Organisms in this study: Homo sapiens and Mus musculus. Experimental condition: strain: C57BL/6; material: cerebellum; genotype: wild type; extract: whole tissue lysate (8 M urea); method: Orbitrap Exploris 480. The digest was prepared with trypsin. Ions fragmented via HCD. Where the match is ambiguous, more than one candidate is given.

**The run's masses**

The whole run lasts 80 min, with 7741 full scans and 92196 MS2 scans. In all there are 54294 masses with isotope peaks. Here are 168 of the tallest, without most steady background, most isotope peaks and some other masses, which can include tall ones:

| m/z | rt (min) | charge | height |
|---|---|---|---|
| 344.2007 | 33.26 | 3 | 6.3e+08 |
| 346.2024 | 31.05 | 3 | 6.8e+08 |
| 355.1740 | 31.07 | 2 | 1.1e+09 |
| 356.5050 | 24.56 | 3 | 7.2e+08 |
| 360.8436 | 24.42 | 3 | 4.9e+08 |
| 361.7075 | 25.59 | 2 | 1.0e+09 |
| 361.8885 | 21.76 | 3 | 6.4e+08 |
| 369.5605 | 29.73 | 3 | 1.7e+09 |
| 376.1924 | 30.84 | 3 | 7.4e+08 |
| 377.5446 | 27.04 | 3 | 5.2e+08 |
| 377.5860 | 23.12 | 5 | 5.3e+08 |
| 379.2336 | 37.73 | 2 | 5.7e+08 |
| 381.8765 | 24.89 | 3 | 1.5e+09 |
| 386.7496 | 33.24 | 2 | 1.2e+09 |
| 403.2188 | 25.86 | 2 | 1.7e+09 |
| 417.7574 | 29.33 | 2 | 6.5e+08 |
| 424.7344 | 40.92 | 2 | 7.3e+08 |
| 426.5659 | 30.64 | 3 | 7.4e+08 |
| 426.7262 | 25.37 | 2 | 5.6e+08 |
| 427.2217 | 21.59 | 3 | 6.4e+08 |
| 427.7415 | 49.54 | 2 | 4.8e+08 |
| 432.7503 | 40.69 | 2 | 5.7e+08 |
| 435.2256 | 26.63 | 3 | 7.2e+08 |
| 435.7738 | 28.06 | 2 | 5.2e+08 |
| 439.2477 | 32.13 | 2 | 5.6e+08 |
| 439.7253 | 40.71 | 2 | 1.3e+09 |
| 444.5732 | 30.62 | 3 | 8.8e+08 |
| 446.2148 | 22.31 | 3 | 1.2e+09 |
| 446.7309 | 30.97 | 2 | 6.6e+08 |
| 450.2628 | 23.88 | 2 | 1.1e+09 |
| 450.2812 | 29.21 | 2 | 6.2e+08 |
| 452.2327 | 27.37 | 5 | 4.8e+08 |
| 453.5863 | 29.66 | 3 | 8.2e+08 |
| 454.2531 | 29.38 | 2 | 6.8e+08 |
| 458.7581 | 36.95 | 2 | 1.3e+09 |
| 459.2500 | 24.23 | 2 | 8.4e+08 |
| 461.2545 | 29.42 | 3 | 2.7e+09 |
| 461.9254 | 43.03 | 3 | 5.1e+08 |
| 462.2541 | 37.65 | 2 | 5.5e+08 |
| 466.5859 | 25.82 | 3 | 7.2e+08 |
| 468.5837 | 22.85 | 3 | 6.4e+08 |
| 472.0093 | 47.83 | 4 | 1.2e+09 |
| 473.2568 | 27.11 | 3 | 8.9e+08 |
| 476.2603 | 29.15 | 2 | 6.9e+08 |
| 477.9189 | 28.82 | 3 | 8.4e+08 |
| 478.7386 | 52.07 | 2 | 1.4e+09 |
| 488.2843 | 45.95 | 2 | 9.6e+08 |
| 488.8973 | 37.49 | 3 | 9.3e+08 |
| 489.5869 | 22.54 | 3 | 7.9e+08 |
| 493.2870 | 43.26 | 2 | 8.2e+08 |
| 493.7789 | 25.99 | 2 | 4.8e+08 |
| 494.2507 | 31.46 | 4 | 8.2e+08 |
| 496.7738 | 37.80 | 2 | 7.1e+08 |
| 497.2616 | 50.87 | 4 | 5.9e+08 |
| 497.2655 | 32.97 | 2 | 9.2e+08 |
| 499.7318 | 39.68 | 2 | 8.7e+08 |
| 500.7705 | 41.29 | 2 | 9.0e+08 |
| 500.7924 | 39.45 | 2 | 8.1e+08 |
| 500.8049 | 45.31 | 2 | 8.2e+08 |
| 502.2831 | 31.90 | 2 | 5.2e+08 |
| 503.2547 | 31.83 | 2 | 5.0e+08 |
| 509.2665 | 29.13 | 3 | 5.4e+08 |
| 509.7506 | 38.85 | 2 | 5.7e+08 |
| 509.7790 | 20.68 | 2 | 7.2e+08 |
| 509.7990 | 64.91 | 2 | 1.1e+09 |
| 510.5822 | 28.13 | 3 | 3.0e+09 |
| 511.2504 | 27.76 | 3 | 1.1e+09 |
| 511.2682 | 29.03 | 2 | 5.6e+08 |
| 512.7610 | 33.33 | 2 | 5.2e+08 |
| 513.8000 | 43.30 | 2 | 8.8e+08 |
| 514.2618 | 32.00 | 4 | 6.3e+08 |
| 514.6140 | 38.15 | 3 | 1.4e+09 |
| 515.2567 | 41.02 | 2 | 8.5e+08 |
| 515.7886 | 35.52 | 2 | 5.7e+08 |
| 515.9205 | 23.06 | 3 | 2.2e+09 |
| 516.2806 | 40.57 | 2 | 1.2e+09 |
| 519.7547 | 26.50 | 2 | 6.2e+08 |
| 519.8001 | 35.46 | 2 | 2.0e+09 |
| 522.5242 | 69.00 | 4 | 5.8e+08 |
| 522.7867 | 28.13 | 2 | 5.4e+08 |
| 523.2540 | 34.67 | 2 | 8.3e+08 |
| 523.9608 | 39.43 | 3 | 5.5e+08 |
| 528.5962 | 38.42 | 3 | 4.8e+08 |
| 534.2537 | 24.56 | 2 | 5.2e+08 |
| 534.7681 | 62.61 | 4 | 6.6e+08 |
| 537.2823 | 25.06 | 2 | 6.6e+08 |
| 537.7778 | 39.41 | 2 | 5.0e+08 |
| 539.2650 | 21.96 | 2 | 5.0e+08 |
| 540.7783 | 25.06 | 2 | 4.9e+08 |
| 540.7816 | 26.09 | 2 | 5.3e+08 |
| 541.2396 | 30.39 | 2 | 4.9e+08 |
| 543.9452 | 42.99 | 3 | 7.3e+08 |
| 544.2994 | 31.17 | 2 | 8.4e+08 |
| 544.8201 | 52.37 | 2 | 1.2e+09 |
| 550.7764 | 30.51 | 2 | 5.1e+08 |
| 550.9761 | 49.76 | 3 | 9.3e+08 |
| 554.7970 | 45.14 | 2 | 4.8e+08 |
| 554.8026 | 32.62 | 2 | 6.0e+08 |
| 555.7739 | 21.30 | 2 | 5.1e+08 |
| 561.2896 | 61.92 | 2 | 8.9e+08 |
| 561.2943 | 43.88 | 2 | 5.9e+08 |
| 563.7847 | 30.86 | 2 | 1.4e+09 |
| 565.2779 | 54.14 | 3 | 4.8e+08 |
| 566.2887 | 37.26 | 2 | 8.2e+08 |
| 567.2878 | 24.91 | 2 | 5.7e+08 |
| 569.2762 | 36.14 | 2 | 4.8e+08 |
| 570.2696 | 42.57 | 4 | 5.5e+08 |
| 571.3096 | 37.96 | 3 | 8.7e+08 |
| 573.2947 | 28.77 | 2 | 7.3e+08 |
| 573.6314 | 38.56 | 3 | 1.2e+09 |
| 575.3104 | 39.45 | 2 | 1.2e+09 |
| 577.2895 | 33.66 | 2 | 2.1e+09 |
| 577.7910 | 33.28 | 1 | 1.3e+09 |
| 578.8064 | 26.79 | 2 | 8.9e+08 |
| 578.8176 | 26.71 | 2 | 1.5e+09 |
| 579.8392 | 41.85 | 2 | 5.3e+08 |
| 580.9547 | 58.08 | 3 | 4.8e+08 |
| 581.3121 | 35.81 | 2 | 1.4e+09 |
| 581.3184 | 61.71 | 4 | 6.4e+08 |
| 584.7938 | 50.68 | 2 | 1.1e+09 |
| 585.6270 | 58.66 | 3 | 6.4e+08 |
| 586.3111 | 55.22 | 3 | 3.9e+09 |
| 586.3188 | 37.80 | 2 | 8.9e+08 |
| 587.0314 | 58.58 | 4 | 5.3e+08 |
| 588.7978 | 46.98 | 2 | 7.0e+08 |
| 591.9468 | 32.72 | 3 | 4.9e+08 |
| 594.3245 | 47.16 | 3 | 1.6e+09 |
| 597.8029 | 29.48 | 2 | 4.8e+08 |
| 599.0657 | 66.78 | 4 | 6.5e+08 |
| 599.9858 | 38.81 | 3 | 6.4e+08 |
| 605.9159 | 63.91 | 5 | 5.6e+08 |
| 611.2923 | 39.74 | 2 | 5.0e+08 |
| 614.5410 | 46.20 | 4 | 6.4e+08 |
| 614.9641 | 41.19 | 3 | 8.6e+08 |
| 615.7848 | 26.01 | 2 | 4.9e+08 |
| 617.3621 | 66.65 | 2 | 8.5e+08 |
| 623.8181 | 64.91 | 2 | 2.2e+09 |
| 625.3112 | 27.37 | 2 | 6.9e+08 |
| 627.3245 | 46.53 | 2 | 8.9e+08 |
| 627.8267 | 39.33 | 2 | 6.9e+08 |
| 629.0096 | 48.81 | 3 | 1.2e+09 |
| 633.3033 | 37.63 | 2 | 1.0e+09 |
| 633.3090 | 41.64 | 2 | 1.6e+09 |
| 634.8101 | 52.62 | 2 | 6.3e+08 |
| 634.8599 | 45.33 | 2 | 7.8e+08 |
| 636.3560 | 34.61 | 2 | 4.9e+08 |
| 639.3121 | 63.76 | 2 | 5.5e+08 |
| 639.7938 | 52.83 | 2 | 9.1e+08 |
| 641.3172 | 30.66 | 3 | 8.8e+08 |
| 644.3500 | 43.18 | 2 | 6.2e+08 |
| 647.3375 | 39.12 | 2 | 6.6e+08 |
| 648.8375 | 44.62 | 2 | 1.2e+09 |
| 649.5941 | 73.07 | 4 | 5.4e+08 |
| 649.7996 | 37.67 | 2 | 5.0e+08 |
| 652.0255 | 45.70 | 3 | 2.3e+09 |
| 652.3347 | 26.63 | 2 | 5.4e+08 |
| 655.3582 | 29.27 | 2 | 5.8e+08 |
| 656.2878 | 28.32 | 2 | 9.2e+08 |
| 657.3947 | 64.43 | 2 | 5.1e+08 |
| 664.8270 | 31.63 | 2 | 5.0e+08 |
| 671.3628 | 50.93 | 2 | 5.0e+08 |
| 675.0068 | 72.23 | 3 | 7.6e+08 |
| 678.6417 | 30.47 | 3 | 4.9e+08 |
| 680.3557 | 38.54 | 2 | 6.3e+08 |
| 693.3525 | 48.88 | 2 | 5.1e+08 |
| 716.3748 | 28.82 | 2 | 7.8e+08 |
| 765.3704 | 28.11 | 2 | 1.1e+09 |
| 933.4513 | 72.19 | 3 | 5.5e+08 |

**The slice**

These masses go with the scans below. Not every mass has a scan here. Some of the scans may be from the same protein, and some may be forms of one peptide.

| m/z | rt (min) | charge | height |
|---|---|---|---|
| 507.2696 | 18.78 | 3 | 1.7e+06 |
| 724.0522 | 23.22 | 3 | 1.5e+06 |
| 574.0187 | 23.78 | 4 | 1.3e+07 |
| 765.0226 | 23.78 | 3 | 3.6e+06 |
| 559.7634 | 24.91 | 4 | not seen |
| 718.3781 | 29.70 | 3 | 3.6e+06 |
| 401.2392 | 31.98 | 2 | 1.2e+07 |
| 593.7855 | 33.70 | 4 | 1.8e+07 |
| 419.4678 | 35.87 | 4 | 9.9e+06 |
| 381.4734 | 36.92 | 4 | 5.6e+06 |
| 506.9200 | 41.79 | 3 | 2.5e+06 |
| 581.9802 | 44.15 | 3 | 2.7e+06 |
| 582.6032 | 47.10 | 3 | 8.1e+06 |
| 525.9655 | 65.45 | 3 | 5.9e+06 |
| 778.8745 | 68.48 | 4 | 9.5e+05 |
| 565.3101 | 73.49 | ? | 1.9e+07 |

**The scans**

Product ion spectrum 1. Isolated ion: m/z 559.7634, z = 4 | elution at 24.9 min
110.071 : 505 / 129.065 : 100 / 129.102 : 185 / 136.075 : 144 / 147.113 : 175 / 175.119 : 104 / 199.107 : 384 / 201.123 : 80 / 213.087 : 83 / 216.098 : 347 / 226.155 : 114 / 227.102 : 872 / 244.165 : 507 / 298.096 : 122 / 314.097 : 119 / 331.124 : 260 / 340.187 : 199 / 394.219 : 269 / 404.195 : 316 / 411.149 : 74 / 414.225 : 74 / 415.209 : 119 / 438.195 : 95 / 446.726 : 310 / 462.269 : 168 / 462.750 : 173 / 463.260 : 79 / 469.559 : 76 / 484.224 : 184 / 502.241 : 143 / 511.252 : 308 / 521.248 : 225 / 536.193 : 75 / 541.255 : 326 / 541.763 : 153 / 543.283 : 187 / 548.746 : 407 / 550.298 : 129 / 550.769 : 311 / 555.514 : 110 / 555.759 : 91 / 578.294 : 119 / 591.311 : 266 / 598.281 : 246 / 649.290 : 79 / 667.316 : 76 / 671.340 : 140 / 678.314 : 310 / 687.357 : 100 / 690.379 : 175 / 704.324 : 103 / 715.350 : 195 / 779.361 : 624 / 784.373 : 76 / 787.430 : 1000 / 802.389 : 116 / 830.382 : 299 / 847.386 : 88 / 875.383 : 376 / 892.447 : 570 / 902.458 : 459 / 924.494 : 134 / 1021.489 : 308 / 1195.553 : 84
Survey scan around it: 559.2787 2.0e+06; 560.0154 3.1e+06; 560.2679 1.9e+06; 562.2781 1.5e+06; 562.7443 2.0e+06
Assignment: RFFESYHEVPDGTQCHRK
Assignment confidence: 99%
Protein: NADH dehydrogenase [ubiquinone] 1 alpha subcomplex subunit 11 (Ndufa11, Q9D8B4)
Peak identities:
mz,ion
147.113,y1
543.283,y4
671.340,y5
415.209,y7^2
521.248,y9^2
469.559,y12^3
667.316,b5
830.382,b6
484.224,b7^2
548.746,b8^2
1195.553,b9
598.281,b9^2
704.324,b11^2
847.386,b14^2
129.102,y1-H2O
802.389,a6
110.071,H immonium
136.075,Y immonium

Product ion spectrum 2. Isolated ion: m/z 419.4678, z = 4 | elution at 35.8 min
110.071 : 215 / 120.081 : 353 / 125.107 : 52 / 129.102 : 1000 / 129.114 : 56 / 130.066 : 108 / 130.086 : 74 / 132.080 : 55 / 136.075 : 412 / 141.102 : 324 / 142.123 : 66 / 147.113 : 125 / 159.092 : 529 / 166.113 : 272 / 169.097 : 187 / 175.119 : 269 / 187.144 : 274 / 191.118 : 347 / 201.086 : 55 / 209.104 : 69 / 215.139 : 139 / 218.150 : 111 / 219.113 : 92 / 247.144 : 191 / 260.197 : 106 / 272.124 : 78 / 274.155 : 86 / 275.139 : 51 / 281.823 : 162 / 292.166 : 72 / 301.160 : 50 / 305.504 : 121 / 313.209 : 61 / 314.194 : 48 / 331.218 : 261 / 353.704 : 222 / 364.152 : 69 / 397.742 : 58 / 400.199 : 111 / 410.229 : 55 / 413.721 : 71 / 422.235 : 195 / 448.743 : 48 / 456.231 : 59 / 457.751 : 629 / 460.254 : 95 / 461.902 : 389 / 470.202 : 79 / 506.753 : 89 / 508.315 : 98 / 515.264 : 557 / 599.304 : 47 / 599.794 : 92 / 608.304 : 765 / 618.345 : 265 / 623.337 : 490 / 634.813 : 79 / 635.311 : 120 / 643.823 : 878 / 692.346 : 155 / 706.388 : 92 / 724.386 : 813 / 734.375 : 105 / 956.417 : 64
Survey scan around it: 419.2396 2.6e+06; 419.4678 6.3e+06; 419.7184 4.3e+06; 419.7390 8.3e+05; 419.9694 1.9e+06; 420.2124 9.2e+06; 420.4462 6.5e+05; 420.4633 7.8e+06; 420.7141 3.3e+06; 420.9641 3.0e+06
Assignment: KYPAWDAHFIDRR
Assignment confidence: 99%
Protein: XK-related protein 7 (Xkr7, Q5GH64)
Peak identities:
mz,ion
175.119,y1
331.218,y2
166.113,y2^2
353.704,y5^2
422.235,y6^2
281.823,y6^3
457.751,y7^2
305.504,y7^3
515.264,y8^2
608.304,y9^2
643.823,y10^2
692.346,y11^2
461.902,y11^3
292.166,b2
460.254,b4
313.209,y2-H2O
314.194,y2-NH3
413.721,y6-NH3^2
448.743,y7-H2O^2
506.753,y8-NH3^2
599.304,y9-H2O^2
599.794,y9-NH3^2
634.813,y10-H2O^2
635.311,y10-NH3^2
274.155,b2-H2O
275.139,b2-NH3
141.102,int(PA-CO)
169.097,int(PA)
209.104,int(AH)
470.202,int(PAWD)
110.071,H immonium
120.081,F immonium
129.114,R immonium
136.075,Y immonium
159.092,W immonium

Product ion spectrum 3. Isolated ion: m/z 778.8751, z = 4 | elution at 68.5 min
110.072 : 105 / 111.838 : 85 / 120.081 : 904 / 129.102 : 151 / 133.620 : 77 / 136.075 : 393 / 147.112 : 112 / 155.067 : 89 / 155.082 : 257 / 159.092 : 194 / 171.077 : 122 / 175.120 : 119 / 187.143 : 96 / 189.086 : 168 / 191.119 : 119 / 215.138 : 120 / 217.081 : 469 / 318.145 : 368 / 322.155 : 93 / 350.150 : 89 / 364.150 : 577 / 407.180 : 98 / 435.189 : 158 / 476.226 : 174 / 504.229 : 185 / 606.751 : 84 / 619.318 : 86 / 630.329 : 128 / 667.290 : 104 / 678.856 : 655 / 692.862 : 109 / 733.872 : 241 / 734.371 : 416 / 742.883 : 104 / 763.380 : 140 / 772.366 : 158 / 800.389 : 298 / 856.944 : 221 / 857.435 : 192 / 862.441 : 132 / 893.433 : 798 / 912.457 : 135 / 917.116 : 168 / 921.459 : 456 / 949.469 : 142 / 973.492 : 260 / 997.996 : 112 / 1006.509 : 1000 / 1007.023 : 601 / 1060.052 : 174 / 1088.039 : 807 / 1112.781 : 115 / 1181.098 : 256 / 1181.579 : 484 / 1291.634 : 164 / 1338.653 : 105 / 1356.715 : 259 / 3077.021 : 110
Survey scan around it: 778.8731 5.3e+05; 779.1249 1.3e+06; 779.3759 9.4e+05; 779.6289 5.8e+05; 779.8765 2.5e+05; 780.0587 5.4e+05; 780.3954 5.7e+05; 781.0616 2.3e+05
Assignment: TDFAPGYWYGIELDQPTGKHDGSVFGVR
Assignment confidence: 99%
Protein: CAP-Gly domain-containing linker protein 3 (Clip3, B9EHT4)
Peak identities:
mz,ion
175.120,y1
973.492,y9
630.329,y12^2
1356.715,y13
678.856,y13^2
742.883,y14^2
800.389,y15^2
856.944,y16^2
921.459,y17^2
1006.509,y19^2
1088.039,y20^2
1181.098,y21^2
893.433,y24^3
917.116,y25^3
217.081,b2
364.150,b3
435.189,b4
733.872,y14-H2O^2
734.371,y14-NH3^2
912.457,y17-H2O^2
997.996,y19-NH3^2
189.086,a2
155.082,int(PG)
318.145,int(PGY)
322.155,int(YW-CO)
350.150,int(YW)
667.290,int(PGYWY)
110.072,H immonium
120.081,F immonium
136.075,Y immonium
159.092,W immonium

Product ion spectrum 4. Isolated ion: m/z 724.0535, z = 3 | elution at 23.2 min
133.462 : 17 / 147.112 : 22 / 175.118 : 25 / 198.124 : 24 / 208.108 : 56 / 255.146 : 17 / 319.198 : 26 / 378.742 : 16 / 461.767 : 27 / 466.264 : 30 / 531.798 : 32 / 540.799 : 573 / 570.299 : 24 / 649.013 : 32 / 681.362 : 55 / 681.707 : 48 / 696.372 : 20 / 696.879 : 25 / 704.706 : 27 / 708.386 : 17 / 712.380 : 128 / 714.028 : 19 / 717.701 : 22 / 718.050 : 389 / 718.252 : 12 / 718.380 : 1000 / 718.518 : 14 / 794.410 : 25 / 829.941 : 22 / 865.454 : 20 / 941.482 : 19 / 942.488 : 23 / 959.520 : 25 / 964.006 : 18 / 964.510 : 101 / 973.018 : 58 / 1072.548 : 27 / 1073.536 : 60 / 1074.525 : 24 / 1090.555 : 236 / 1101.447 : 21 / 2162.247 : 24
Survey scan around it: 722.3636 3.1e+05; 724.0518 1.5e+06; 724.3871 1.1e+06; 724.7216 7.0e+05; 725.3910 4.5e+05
Assignment: QPPTAAGRPVDASPRVPGGSPR
Assignment confidence: 90%
Protein: Cytoplasmic dynein 1 light intermediate chain 1 (Dync1li1, Q8R1Q8)
Peak identities:
mz,ion
175.118,y1
570.299,y6
461.767,y9^2
540.799,y11^2
696.372,y14^2
973.018,y20^2
649.013,y20^3
1090.555,b11
255.146,y2-NH3
531.798,y11-H2O^2
794.410,y16-NH3^2
829.941,y17-NH3^2
865.454,y18-NH3^2
964.006,y20-H2O^2
964.510,y20-NH3^2
208.108,b2-H2O
1072.548,b11-H2O
1073.536,b11-NH3
941.482,b20-NH3^2
198.124,a2
718.050,parent-H2O^3
718.380,parent-NH3^3
696.879,y14^2 M+1

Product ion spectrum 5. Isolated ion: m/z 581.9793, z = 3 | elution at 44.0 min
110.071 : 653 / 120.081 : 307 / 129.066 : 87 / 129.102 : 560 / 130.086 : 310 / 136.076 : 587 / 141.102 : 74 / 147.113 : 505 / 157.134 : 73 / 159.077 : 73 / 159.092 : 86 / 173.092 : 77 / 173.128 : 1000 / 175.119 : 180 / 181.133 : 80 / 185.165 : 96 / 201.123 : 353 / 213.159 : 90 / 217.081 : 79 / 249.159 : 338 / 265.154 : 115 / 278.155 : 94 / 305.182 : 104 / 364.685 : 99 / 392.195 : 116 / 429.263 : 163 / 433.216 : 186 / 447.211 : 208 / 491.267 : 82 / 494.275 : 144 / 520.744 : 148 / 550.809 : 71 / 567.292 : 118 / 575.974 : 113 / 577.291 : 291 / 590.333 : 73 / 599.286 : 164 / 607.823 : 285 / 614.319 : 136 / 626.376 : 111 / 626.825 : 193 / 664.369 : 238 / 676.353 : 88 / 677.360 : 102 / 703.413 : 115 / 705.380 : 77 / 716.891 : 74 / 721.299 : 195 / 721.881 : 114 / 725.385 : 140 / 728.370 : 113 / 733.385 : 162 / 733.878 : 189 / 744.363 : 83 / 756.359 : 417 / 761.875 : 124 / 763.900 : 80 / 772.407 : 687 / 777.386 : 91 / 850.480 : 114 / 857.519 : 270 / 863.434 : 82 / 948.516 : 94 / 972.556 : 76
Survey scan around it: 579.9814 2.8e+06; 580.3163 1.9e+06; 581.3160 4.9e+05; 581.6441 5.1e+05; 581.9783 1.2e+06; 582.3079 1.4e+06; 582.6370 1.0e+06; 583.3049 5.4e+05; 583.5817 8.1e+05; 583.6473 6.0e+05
Assignment: SLTDLNQDPSRVLSAK
Assignment confidence: 99%
Protein: Phospholipid phosphatase-related protein type 4 (Plppr4, Q7TME0)
Peak identities:
mz,ion
147.113,y1
305.182,y3
857.519,y8
429.263,y8^2
972.556,y9
550.809,y10^2
607.823,y11^2
664.369,y12^2
721.881,y13^2
772.407,y14^2
201.123,b2
763.900,b14^2
129.102,y1-H2O
130.086,y1-NH3
173.128,a2
575.974,parent-H2O^3
Probably co-isolated: FREWHHFLVVNMK (3+, m/z 581.63): y2 278.155, y3 392.195, b3 433.216, y4 491.267, y5 590.333, y6 703.413, b5 756.359, y7 850.480

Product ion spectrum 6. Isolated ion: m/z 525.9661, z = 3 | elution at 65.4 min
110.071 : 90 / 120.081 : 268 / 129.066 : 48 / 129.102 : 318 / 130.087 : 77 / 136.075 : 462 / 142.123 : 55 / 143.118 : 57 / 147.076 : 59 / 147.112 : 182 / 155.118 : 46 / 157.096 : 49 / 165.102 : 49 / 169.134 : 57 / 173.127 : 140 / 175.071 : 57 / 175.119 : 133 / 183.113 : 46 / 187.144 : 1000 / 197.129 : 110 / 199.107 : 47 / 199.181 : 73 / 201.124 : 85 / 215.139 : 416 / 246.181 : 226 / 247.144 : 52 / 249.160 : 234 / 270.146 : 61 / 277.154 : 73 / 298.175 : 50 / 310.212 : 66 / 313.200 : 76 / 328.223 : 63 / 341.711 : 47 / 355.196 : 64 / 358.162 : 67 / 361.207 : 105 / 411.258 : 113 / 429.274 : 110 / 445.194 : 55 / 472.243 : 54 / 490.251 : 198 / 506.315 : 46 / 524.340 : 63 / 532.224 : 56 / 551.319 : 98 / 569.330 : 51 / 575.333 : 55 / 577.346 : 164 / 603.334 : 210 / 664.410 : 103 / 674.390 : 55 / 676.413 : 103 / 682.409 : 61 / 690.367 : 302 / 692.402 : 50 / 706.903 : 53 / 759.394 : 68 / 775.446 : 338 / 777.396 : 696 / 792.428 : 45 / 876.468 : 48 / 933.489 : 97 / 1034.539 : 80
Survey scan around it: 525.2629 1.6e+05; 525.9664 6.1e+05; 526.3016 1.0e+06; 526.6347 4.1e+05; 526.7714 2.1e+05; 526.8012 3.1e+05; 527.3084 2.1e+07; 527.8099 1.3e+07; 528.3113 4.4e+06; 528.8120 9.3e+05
Assignment: TILTLTGVSSLEDVK
Assignment confidence: 99%
Protein: Glycerol-3-phosphate phosphatase (Pgp, Q8CHP8)
Peak identities:
mz,ion
147.112,y1
246.181,y2
361.207,y3
490.251,y4
603.334,y5
690.367,y6
777.396,y7
876.468,y8
933.489,y9
1034.539,y10
215.139,b2
328.223,b3
429.274,b4
129.102,y1-H2O
130.087,y1-NH3
472.243,y4-H2O
759.394,y7-H2O
197.129,b2-H2O
310.212,b3-H2O
411.258,b4-H2O
524.340,b5-H2O
682.409,b7-H2O
187.144,a2
147.076,int(SS-CO)
157.096,int(GV)
173.127,int(SL-CO)
175.071,int(SS)
183.113,int(SL-H2O)
201.124,int(SL)
358.162,int(LED)
445.194,int(SLED)

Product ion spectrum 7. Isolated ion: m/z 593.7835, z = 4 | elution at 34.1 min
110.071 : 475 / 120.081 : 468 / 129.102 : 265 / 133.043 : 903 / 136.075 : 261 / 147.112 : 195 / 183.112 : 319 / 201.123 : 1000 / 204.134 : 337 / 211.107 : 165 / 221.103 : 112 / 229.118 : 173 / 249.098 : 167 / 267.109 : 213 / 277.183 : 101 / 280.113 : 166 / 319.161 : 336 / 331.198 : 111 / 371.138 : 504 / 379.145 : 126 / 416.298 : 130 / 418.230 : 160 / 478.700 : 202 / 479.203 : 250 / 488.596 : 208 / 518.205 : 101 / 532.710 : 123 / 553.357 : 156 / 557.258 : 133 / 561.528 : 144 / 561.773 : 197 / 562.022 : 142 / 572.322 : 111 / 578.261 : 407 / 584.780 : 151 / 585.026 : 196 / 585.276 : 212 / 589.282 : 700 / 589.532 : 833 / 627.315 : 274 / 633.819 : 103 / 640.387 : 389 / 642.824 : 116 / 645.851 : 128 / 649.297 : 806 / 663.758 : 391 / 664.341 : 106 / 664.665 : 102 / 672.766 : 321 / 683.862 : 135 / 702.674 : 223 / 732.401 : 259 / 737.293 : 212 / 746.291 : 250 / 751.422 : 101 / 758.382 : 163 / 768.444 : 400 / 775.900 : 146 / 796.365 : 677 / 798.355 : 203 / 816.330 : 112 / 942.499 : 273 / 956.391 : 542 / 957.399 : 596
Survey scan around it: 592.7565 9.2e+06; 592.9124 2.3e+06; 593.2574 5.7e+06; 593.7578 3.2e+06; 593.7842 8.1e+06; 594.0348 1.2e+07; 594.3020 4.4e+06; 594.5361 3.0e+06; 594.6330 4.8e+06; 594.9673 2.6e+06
Assignment: EHDYRDEHFDFIQSHIRK
Assignment confidence: 99%
Protein: Cytoplasmic dynein 1 light intermediate chain 1 (Dync1li1, Q8R1Q8)
Peak identities:
mz,ion
147.112,y1
416.298,y3
553.357,y4
277.183,y4^2
640.387,y5
768.444,y6
572.322,y9^2
645.851,y10^2
664.341,y15^3
702.674,y16^3
561.528,y17^4
267.109,b2
816.330,b6
672.766,b10^2
746.291,b11^2
578.261,b13^3
129.102,y1-H2O
751.422,y6-NH3
249.098,b2-H2O
532.710,b8-H2O^2
663.758,b10-H2O^2
737.293,b11-H2O^2
589.282,parent-H2O^4
589.532,parent-NH3^4
110.071,H immonium
120.081,F immonium
136.075,Y immonium

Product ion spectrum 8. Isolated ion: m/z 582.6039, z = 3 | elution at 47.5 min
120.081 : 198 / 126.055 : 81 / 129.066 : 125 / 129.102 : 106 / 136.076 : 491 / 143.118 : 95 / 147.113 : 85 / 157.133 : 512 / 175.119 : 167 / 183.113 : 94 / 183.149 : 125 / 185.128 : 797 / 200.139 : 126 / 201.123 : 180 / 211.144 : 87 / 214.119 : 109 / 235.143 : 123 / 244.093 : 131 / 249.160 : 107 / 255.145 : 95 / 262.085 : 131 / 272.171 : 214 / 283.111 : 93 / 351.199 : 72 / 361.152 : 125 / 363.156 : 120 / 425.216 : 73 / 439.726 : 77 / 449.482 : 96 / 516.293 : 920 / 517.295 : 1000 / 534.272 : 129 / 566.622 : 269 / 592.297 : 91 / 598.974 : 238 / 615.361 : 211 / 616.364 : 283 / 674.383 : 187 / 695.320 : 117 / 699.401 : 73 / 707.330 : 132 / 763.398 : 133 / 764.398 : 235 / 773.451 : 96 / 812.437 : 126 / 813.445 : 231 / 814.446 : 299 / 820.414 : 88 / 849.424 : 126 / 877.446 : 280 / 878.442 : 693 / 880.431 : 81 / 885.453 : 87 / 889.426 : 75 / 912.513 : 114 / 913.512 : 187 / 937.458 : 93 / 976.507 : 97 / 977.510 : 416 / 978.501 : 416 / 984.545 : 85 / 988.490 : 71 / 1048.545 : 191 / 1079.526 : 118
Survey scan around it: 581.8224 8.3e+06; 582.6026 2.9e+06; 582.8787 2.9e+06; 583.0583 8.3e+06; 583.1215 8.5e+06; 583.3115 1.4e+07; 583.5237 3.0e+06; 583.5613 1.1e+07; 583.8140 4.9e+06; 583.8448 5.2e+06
Assignment: GADIM[Oxidation]YTGTLDCWRK
Assignment confidence: 90%
Protein: ADP/ATP translocase 1 (Slc25a4, P48962)
Peak identities:
mz,ion
147.113,y1
592.297,y4
707.330,y5
820.414,y6
1079.526,y9
695.320,y11^2
129.066,b2
244.093,b3
129.102,y1-H2O
136.076,Y immonium

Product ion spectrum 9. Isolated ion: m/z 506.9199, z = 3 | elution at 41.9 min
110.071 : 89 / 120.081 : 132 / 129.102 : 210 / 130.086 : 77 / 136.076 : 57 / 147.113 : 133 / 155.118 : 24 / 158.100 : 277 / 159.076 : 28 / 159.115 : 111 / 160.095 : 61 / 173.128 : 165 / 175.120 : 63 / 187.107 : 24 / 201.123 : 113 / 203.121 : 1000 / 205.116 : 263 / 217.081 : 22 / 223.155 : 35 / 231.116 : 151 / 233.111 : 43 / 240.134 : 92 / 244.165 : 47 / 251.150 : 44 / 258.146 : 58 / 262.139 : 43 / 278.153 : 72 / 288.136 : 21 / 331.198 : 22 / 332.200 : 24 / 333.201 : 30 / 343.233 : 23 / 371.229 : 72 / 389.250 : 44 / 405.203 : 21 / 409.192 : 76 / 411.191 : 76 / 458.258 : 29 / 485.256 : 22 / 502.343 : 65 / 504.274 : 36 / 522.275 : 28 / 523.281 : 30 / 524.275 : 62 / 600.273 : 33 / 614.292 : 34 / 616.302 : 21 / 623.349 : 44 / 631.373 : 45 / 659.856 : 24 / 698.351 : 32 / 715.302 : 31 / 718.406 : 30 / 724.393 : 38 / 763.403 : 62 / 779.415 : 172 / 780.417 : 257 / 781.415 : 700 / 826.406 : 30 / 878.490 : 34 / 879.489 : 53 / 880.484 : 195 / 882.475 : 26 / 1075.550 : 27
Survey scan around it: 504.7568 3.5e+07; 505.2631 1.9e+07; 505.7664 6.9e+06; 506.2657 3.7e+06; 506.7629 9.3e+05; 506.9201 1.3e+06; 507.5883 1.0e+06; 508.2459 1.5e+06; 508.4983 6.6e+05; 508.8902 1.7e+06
Assignment: unassigned

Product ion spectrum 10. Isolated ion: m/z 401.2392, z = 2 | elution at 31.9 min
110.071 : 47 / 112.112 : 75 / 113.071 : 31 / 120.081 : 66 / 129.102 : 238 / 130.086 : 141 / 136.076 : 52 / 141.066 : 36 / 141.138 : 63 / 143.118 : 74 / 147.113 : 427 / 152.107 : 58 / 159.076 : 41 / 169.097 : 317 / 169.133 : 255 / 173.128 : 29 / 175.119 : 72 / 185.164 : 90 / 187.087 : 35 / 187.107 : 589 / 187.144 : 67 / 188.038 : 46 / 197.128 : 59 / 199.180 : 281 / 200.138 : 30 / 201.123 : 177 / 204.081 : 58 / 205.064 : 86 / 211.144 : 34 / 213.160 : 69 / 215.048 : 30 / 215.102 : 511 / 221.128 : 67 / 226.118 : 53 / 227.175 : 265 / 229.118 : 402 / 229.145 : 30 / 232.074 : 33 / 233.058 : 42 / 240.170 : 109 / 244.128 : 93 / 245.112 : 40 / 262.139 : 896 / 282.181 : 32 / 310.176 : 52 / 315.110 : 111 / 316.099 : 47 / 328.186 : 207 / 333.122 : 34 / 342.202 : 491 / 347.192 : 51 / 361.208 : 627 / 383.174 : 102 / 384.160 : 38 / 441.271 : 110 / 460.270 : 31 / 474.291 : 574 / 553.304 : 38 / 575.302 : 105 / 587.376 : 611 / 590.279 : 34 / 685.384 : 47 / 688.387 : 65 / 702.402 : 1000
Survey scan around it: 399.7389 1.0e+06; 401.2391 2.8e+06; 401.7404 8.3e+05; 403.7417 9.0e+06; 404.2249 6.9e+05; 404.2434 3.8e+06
Assignment: VDILVDK
Assignment confidence: 99%
Protein: Erythrocyte membrane protein band 4.1 like 1 (Epb41l1, E9PV14)
Peak identities:
mz,ion
147.113,y1
262.139,y2
361.208,y3
474.291,y4
587.376,y5
702.402,y6
215.102,b2
328.186,b3
441.271,b4
129.102,y1-H2O
130.086,y1-NH3
244.128,y2-H2O
245.112,y2-NH3
310.176,b3-H2O
187.107,a2
185.164,int(LV-CO)
199.180,int(IL-CO)
201.123,int(DI-CO)
213.160,int(LV)
227.175,int(IL)
229.118,int(DI)
342.202,int(DIL)

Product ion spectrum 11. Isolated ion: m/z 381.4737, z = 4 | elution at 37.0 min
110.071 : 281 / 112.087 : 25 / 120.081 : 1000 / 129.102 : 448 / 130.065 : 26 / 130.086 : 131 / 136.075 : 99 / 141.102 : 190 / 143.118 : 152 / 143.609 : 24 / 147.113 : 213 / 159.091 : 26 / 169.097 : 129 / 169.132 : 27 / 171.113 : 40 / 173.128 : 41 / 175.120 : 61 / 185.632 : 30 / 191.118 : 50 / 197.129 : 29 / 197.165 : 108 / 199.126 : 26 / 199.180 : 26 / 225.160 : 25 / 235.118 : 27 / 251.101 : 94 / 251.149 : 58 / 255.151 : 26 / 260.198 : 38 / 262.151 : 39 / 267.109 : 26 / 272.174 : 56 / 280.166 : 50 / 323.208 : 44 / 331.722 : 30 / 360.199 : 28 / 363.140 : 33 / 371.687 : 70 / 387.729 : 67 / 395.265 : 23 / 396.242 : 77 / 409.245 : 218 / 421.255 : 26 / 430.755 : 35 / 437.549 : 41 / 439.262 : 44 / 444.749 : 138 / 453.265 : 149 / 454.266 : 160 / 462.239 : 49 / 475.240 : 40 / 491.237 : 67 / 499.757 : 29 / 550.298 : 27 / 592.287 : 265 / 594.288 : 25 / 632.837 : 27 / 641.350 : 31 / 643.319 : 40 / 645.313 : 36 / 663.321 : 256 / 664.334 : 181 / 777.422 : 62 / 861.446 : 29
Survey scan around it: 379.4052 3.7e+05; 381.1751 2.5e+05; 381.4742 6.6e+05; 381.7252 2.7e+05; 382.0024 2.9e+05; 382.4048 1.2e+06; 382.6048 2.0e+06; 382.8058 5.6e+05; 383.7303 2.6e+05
Assignment: KIGILHENFQT[Dehydrated]LK
Assignment confidence: 85%
Protein: Cytoplasmic dynein 1 light intermediate chain 1 (Dync1li1, Q8R1Q8)
Peak identities:
mz,ion
147.113,y1
260.198,y2
861.446,y7
499.757,y8^2
641.350,y11^2
331.722,b6^2
396.242,b7^2
453.265,b8^2
129.102,y1-H2O
130.086,y1-NH3
454.266,y4-NH3
491.237,y8-NH3^2
632.837,y11-NH3^2
225.160,b2-NH3
141.102,b3-H2O^2
395.265,b4-NH3
323.208,b6-NH3^2
387.729,b7-NH3^2
444.749,b8-NH3^2
143.118,int(IG-CO)
169.132,int(T[Dehydrated]L-CO)
171.113,int(IG)
197.129,int(T[Dehydrated]L)
251.149,int(LH)
267.109,int(HE)
421.255,int(GILH)
110.071,H immonium
120.081,F immonium

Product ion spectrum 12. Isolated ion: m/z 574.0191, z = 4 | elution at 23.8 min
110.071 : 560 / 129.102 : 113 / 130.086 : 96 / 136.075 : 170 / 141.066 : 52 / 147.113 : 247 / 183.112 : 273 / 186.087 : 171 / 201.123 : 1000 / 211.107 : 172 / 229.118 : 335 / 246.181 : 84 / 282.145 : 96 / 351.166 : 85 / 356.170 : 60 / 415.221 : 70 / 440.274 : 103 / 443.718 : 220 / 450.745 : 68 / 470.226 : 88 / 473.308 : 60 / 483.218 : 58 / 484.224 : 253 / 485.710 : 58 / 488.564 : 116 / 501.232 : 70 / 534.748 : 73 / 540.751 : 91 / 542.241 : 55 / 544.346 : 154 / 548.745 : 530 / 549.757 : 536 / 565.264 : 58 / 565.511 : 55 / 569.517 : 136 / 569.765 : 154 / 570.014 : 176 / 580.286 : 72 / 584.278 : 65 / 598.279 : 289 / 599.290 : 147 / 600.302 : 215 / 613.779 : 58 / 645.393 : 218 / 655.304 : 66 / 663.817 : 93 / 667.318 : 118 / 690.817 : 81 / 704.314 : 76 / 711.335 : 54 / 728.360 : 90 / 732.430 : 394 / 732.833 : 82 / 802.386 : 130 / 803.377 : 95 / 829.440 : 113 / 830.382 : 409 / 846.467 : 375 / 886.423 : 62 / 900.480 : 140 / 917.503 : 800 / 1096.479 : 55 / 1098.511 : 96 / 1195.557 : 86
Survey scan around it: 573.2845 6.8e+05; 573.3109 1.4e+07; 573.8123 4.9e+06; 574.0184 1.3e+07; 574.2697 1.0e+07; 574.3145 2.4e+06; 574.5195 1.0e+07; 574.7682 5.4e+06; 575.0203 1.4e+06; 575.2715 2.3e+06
Against scan 1, this peptide measures about 57.02 Da heavier. Recurring here: scan 1's b5, b6, b7^2, b8^2, b9, b9^2, b11^2 and y1. Moved by the same mass, divided by the ion's charge: that scan's y4 to 600.302, y5 to 728.360, y7^2 to 443.718, y9^2 to 549.757, y12^3 to 488.564.
Assignment: RFFESYHEVPDGTQC[Carbamidomethyl]HRK
Assignment confidence: 99%
Protein: NADH dehydrogenase [ubiquinone] 1 alpha subcomplex subunit 11 (Ndufa11, Q9D8B4)
Peak identities:
mz,ion
147.113,y1
440.274,y3
600.302,y4
728.360,y5
886.423,y7
443.718,y7^2
501.232,y8^2
1098.511,y9
549.757,y9^2
599.290,y10^2
663.817,y11^2
488.564,y12^3
580.286,b4
667.318,b5
830.382,b6
484.224,b7^2
1096.479,b8
548.745,b8^2
1195.557,b9
598.279,b9^2
704.314,b11^2
732.833,b12^2
565.264,b14^3
129.102,y1-H2O
130.086,y1-NH3
711.335,y5-NH3
356.170,y5-NH3^2
540.751,y9-H2O^2
655.304,y11-NH3^2
802.386,a6
569.517,parent-H2O^4
569.765,parent-NH3^4
110.071,H immonium
136.075,Y immonium
570.014,parent-NH3^4 M+1
Probably co-isolated: EVANSTANLVK (2+, m/z 573.31): b2 229.118, y2 246.181, y4 473.308, y5 544.346, y6 645.393, y8 846.467, y9 917.503

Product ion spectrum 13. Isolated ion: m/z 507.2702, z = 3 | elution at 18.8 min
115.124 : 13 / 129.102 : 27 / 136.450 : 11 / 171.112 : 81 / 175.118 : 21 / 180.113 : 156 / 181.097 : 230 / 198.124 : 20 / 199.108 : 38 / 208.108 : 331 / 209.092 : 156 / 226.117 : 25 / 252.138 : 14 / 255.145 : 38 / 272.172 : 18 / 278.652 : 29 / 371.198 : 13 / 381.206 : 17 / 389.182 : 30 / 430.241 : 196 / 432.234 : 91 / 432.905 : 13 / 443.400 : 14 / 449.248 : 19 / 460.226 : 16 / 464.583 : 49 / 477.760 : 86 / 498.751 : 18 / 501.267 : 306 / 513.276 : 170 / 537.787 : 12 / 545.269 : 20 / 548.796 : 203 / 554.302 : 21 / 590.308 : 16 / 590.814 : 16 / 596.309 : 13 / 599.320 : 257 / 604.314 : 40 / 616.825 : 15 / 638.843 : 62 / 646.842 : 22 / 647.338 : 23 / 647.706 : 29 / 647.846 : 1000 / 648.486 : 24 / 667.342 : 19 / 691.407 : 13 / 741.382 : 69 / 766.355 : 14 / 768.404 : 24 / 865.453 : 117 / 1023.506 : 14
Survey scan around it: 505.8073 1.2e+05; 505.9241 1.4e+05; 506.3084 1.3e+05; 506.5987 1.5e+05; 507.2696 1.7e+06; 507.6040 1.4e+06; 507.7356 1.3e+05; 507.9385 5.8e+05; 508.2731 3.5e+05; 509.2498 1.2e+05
Against scan 4, the neutral mass is about 650.35 Da lighter. The peaks in common include scan 4's y1. Shifted by that mass, divided by the ion's charge: scan 4's y14^2 to 371.198 (y7^2 here), y20^2 to 647.846 (y13^2 here), y20^3 to 432.234 (y13^3 here).
Assignment: QPPTAAGRPVDASPR
Assignment confidence: 99%
Protein: Cytoplasmic dynein 1 light intermediate chain 1 (Dync1li1, Q8R1Q8)
Peak identities:
mz,ion
175.118,y1
272.172,y2
430.241,y4
545.269,y5
741.382,y7
371.198,y7^2
449.248,y8^2
477.760,y9^2
513.276,y10^2
548.796,y11^2
599.320,y12^2
647.846,y13^2
432.234,y13^3
464.583,y14^3
226.117,b2
255.145,y2-NH3
590.308,y12-H2O^2
590.814,y12-NH3^2
638.843,y13-H2O^2
208.108,b2-H2O
209.092,b2-NH3
381.206,b8-H2O^2
198.124,a2
501.267,parent-H2O^3
171.112,int(PT-CO)
181.097,int(PT-H2O)
199.108,int(PT)
554.302,int(PTAAGR)

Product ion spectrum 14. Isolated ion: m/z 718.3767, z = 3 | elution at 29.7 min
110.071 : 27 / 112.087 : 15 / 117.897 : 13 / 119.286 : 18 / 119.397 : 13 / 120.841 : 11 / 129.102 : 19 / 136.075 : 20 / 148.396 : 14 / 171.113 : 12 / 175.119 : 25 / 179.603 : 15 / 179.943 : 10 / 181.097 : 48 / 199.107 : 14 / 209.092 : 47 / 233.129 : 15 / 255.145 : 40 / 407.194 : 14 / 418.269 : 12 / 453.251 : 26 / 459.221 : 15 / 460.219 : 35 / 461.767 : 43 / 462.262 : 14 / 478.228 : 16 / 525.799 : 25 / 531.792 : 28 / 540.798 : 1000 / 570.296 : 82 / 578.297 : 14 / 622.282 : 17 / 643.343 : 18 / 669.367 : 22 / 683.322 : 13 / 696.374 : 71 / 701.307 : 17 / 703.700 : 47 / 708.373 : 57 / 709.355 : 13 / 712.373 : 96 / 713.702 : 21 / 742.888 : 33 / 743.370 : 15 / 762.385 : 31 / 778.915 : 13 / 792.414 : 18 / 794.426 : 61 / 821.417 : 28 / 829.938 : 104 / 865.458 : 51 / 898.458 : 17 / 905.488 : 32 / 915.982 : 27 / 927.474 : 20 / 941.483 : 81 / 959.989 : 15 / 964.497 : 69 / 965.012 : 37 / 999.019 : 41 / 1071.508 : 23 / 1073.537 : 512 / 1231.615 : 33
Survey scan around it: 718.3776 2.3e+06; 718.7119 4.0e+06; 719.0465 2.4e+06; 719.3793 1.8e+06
Relative to scan 4, the neutral mass is about 17.03 Da lighter. Shared peaks include scan 4's y1, y6, y9^2, y11^2 and y14^2. Shifted by that mass: that scan's b11 to 1073.537.
Assignment: [Gln->pyro-Glu]-QPPTAAGRPVDASPRVPGGSPR
Assignment confidence: 90%
Protein: Cytoplasmic dynein 1 light intermediate chain 1 (Dync1li1, Q8R1Q8)
Peak identities:
mz,ion
175.119,y1
570.296,y6
669.367,y7
461.767,y9^2
540.798,y11^2
696.374,y14^2
209.092,b2
407.194,b4
478.228,b5
762.385,b8
1073.537,b11
1231.615,b13
742.888,b15^2
792.414,b16^2
941.483,b20^2
255.145,y2-NH3
905.488,y9-NH3
453.251,y9-NH3^2
531.792,y11-H2O^2
794.426,y16-NH3^2
829.938,y17-NH3^2
865.458,y18-NH3^2
915.982,y19-NH3^2
964.497,y20-NH3^2
460.219,b5-H2O
181.097,a2
712.373,parent-H2O^3
171.113,int(PT-CO)
199.107,int(PT)
112.087,R-NH3 immonium

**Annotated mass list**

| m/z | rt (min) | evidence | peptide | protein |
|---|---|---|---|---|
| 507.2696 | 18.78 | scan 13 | QPPTAAGRPVDASPR | Dync1li1 |
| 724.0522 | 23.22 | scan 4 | QPPTAAGRPVDASPRVPGGSPR | Dync1li1 |
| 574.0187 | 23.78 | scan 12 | RFFESYHEVPDGTQC[Carbamidomethyl]HRK | Ndufa11 |
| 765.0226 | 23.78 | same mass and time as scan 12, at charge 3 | RFFESYHEVPDGTQC[Carbamidomethyl]HRK | Ndufa11 |
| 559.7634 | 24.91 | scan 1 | RFFESYHEVPDGTQCHRK | Ndufa11 |
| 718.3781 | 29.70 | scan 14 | [Gln->pyro-Glu]-QPPTAAGRPVDASPRVPGGSPR | Dync1li1 |
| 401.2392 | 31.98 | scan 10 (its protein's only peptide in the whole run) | VDILVDK | Epb41l1 (rests on one peptide) |
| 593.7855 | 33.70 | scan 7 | EHDYRDEHFDFIQSHIRK | Dync1li1 |
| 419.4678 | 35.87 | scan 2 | KYPAWDAHFIDRR | Xkr7 |
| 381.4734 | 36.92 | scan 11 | KIGILHENFQT[Dehydrated]LK | Dync1li1 |
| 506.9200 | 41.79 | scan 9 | no label | - |
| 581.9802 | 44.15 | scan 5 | SLTDLNQDPSRVLSAK | Plppr4 |
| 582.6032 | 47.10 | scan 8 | GADIM[Oxidation]YTGTLDCWRK | Slc25a4 |
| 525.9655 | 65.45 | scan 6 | TILTLTGVSSLEDVK | Pgp |
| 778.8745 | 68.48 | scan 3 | TDFAPGYWYGIELDQPTGKHDGSVFGVR | Clip3 |
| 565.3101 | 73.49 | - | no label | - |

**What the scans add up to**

- Scans 4, 7, 11, 13 and 14: 4 peptides of Cytoplasmic dynein 1 light intermediate chain 1 (Dync1li1, Q8R1Q8). These scans cover residues 256-273, 332-344 and 386-407 of its 523 residues.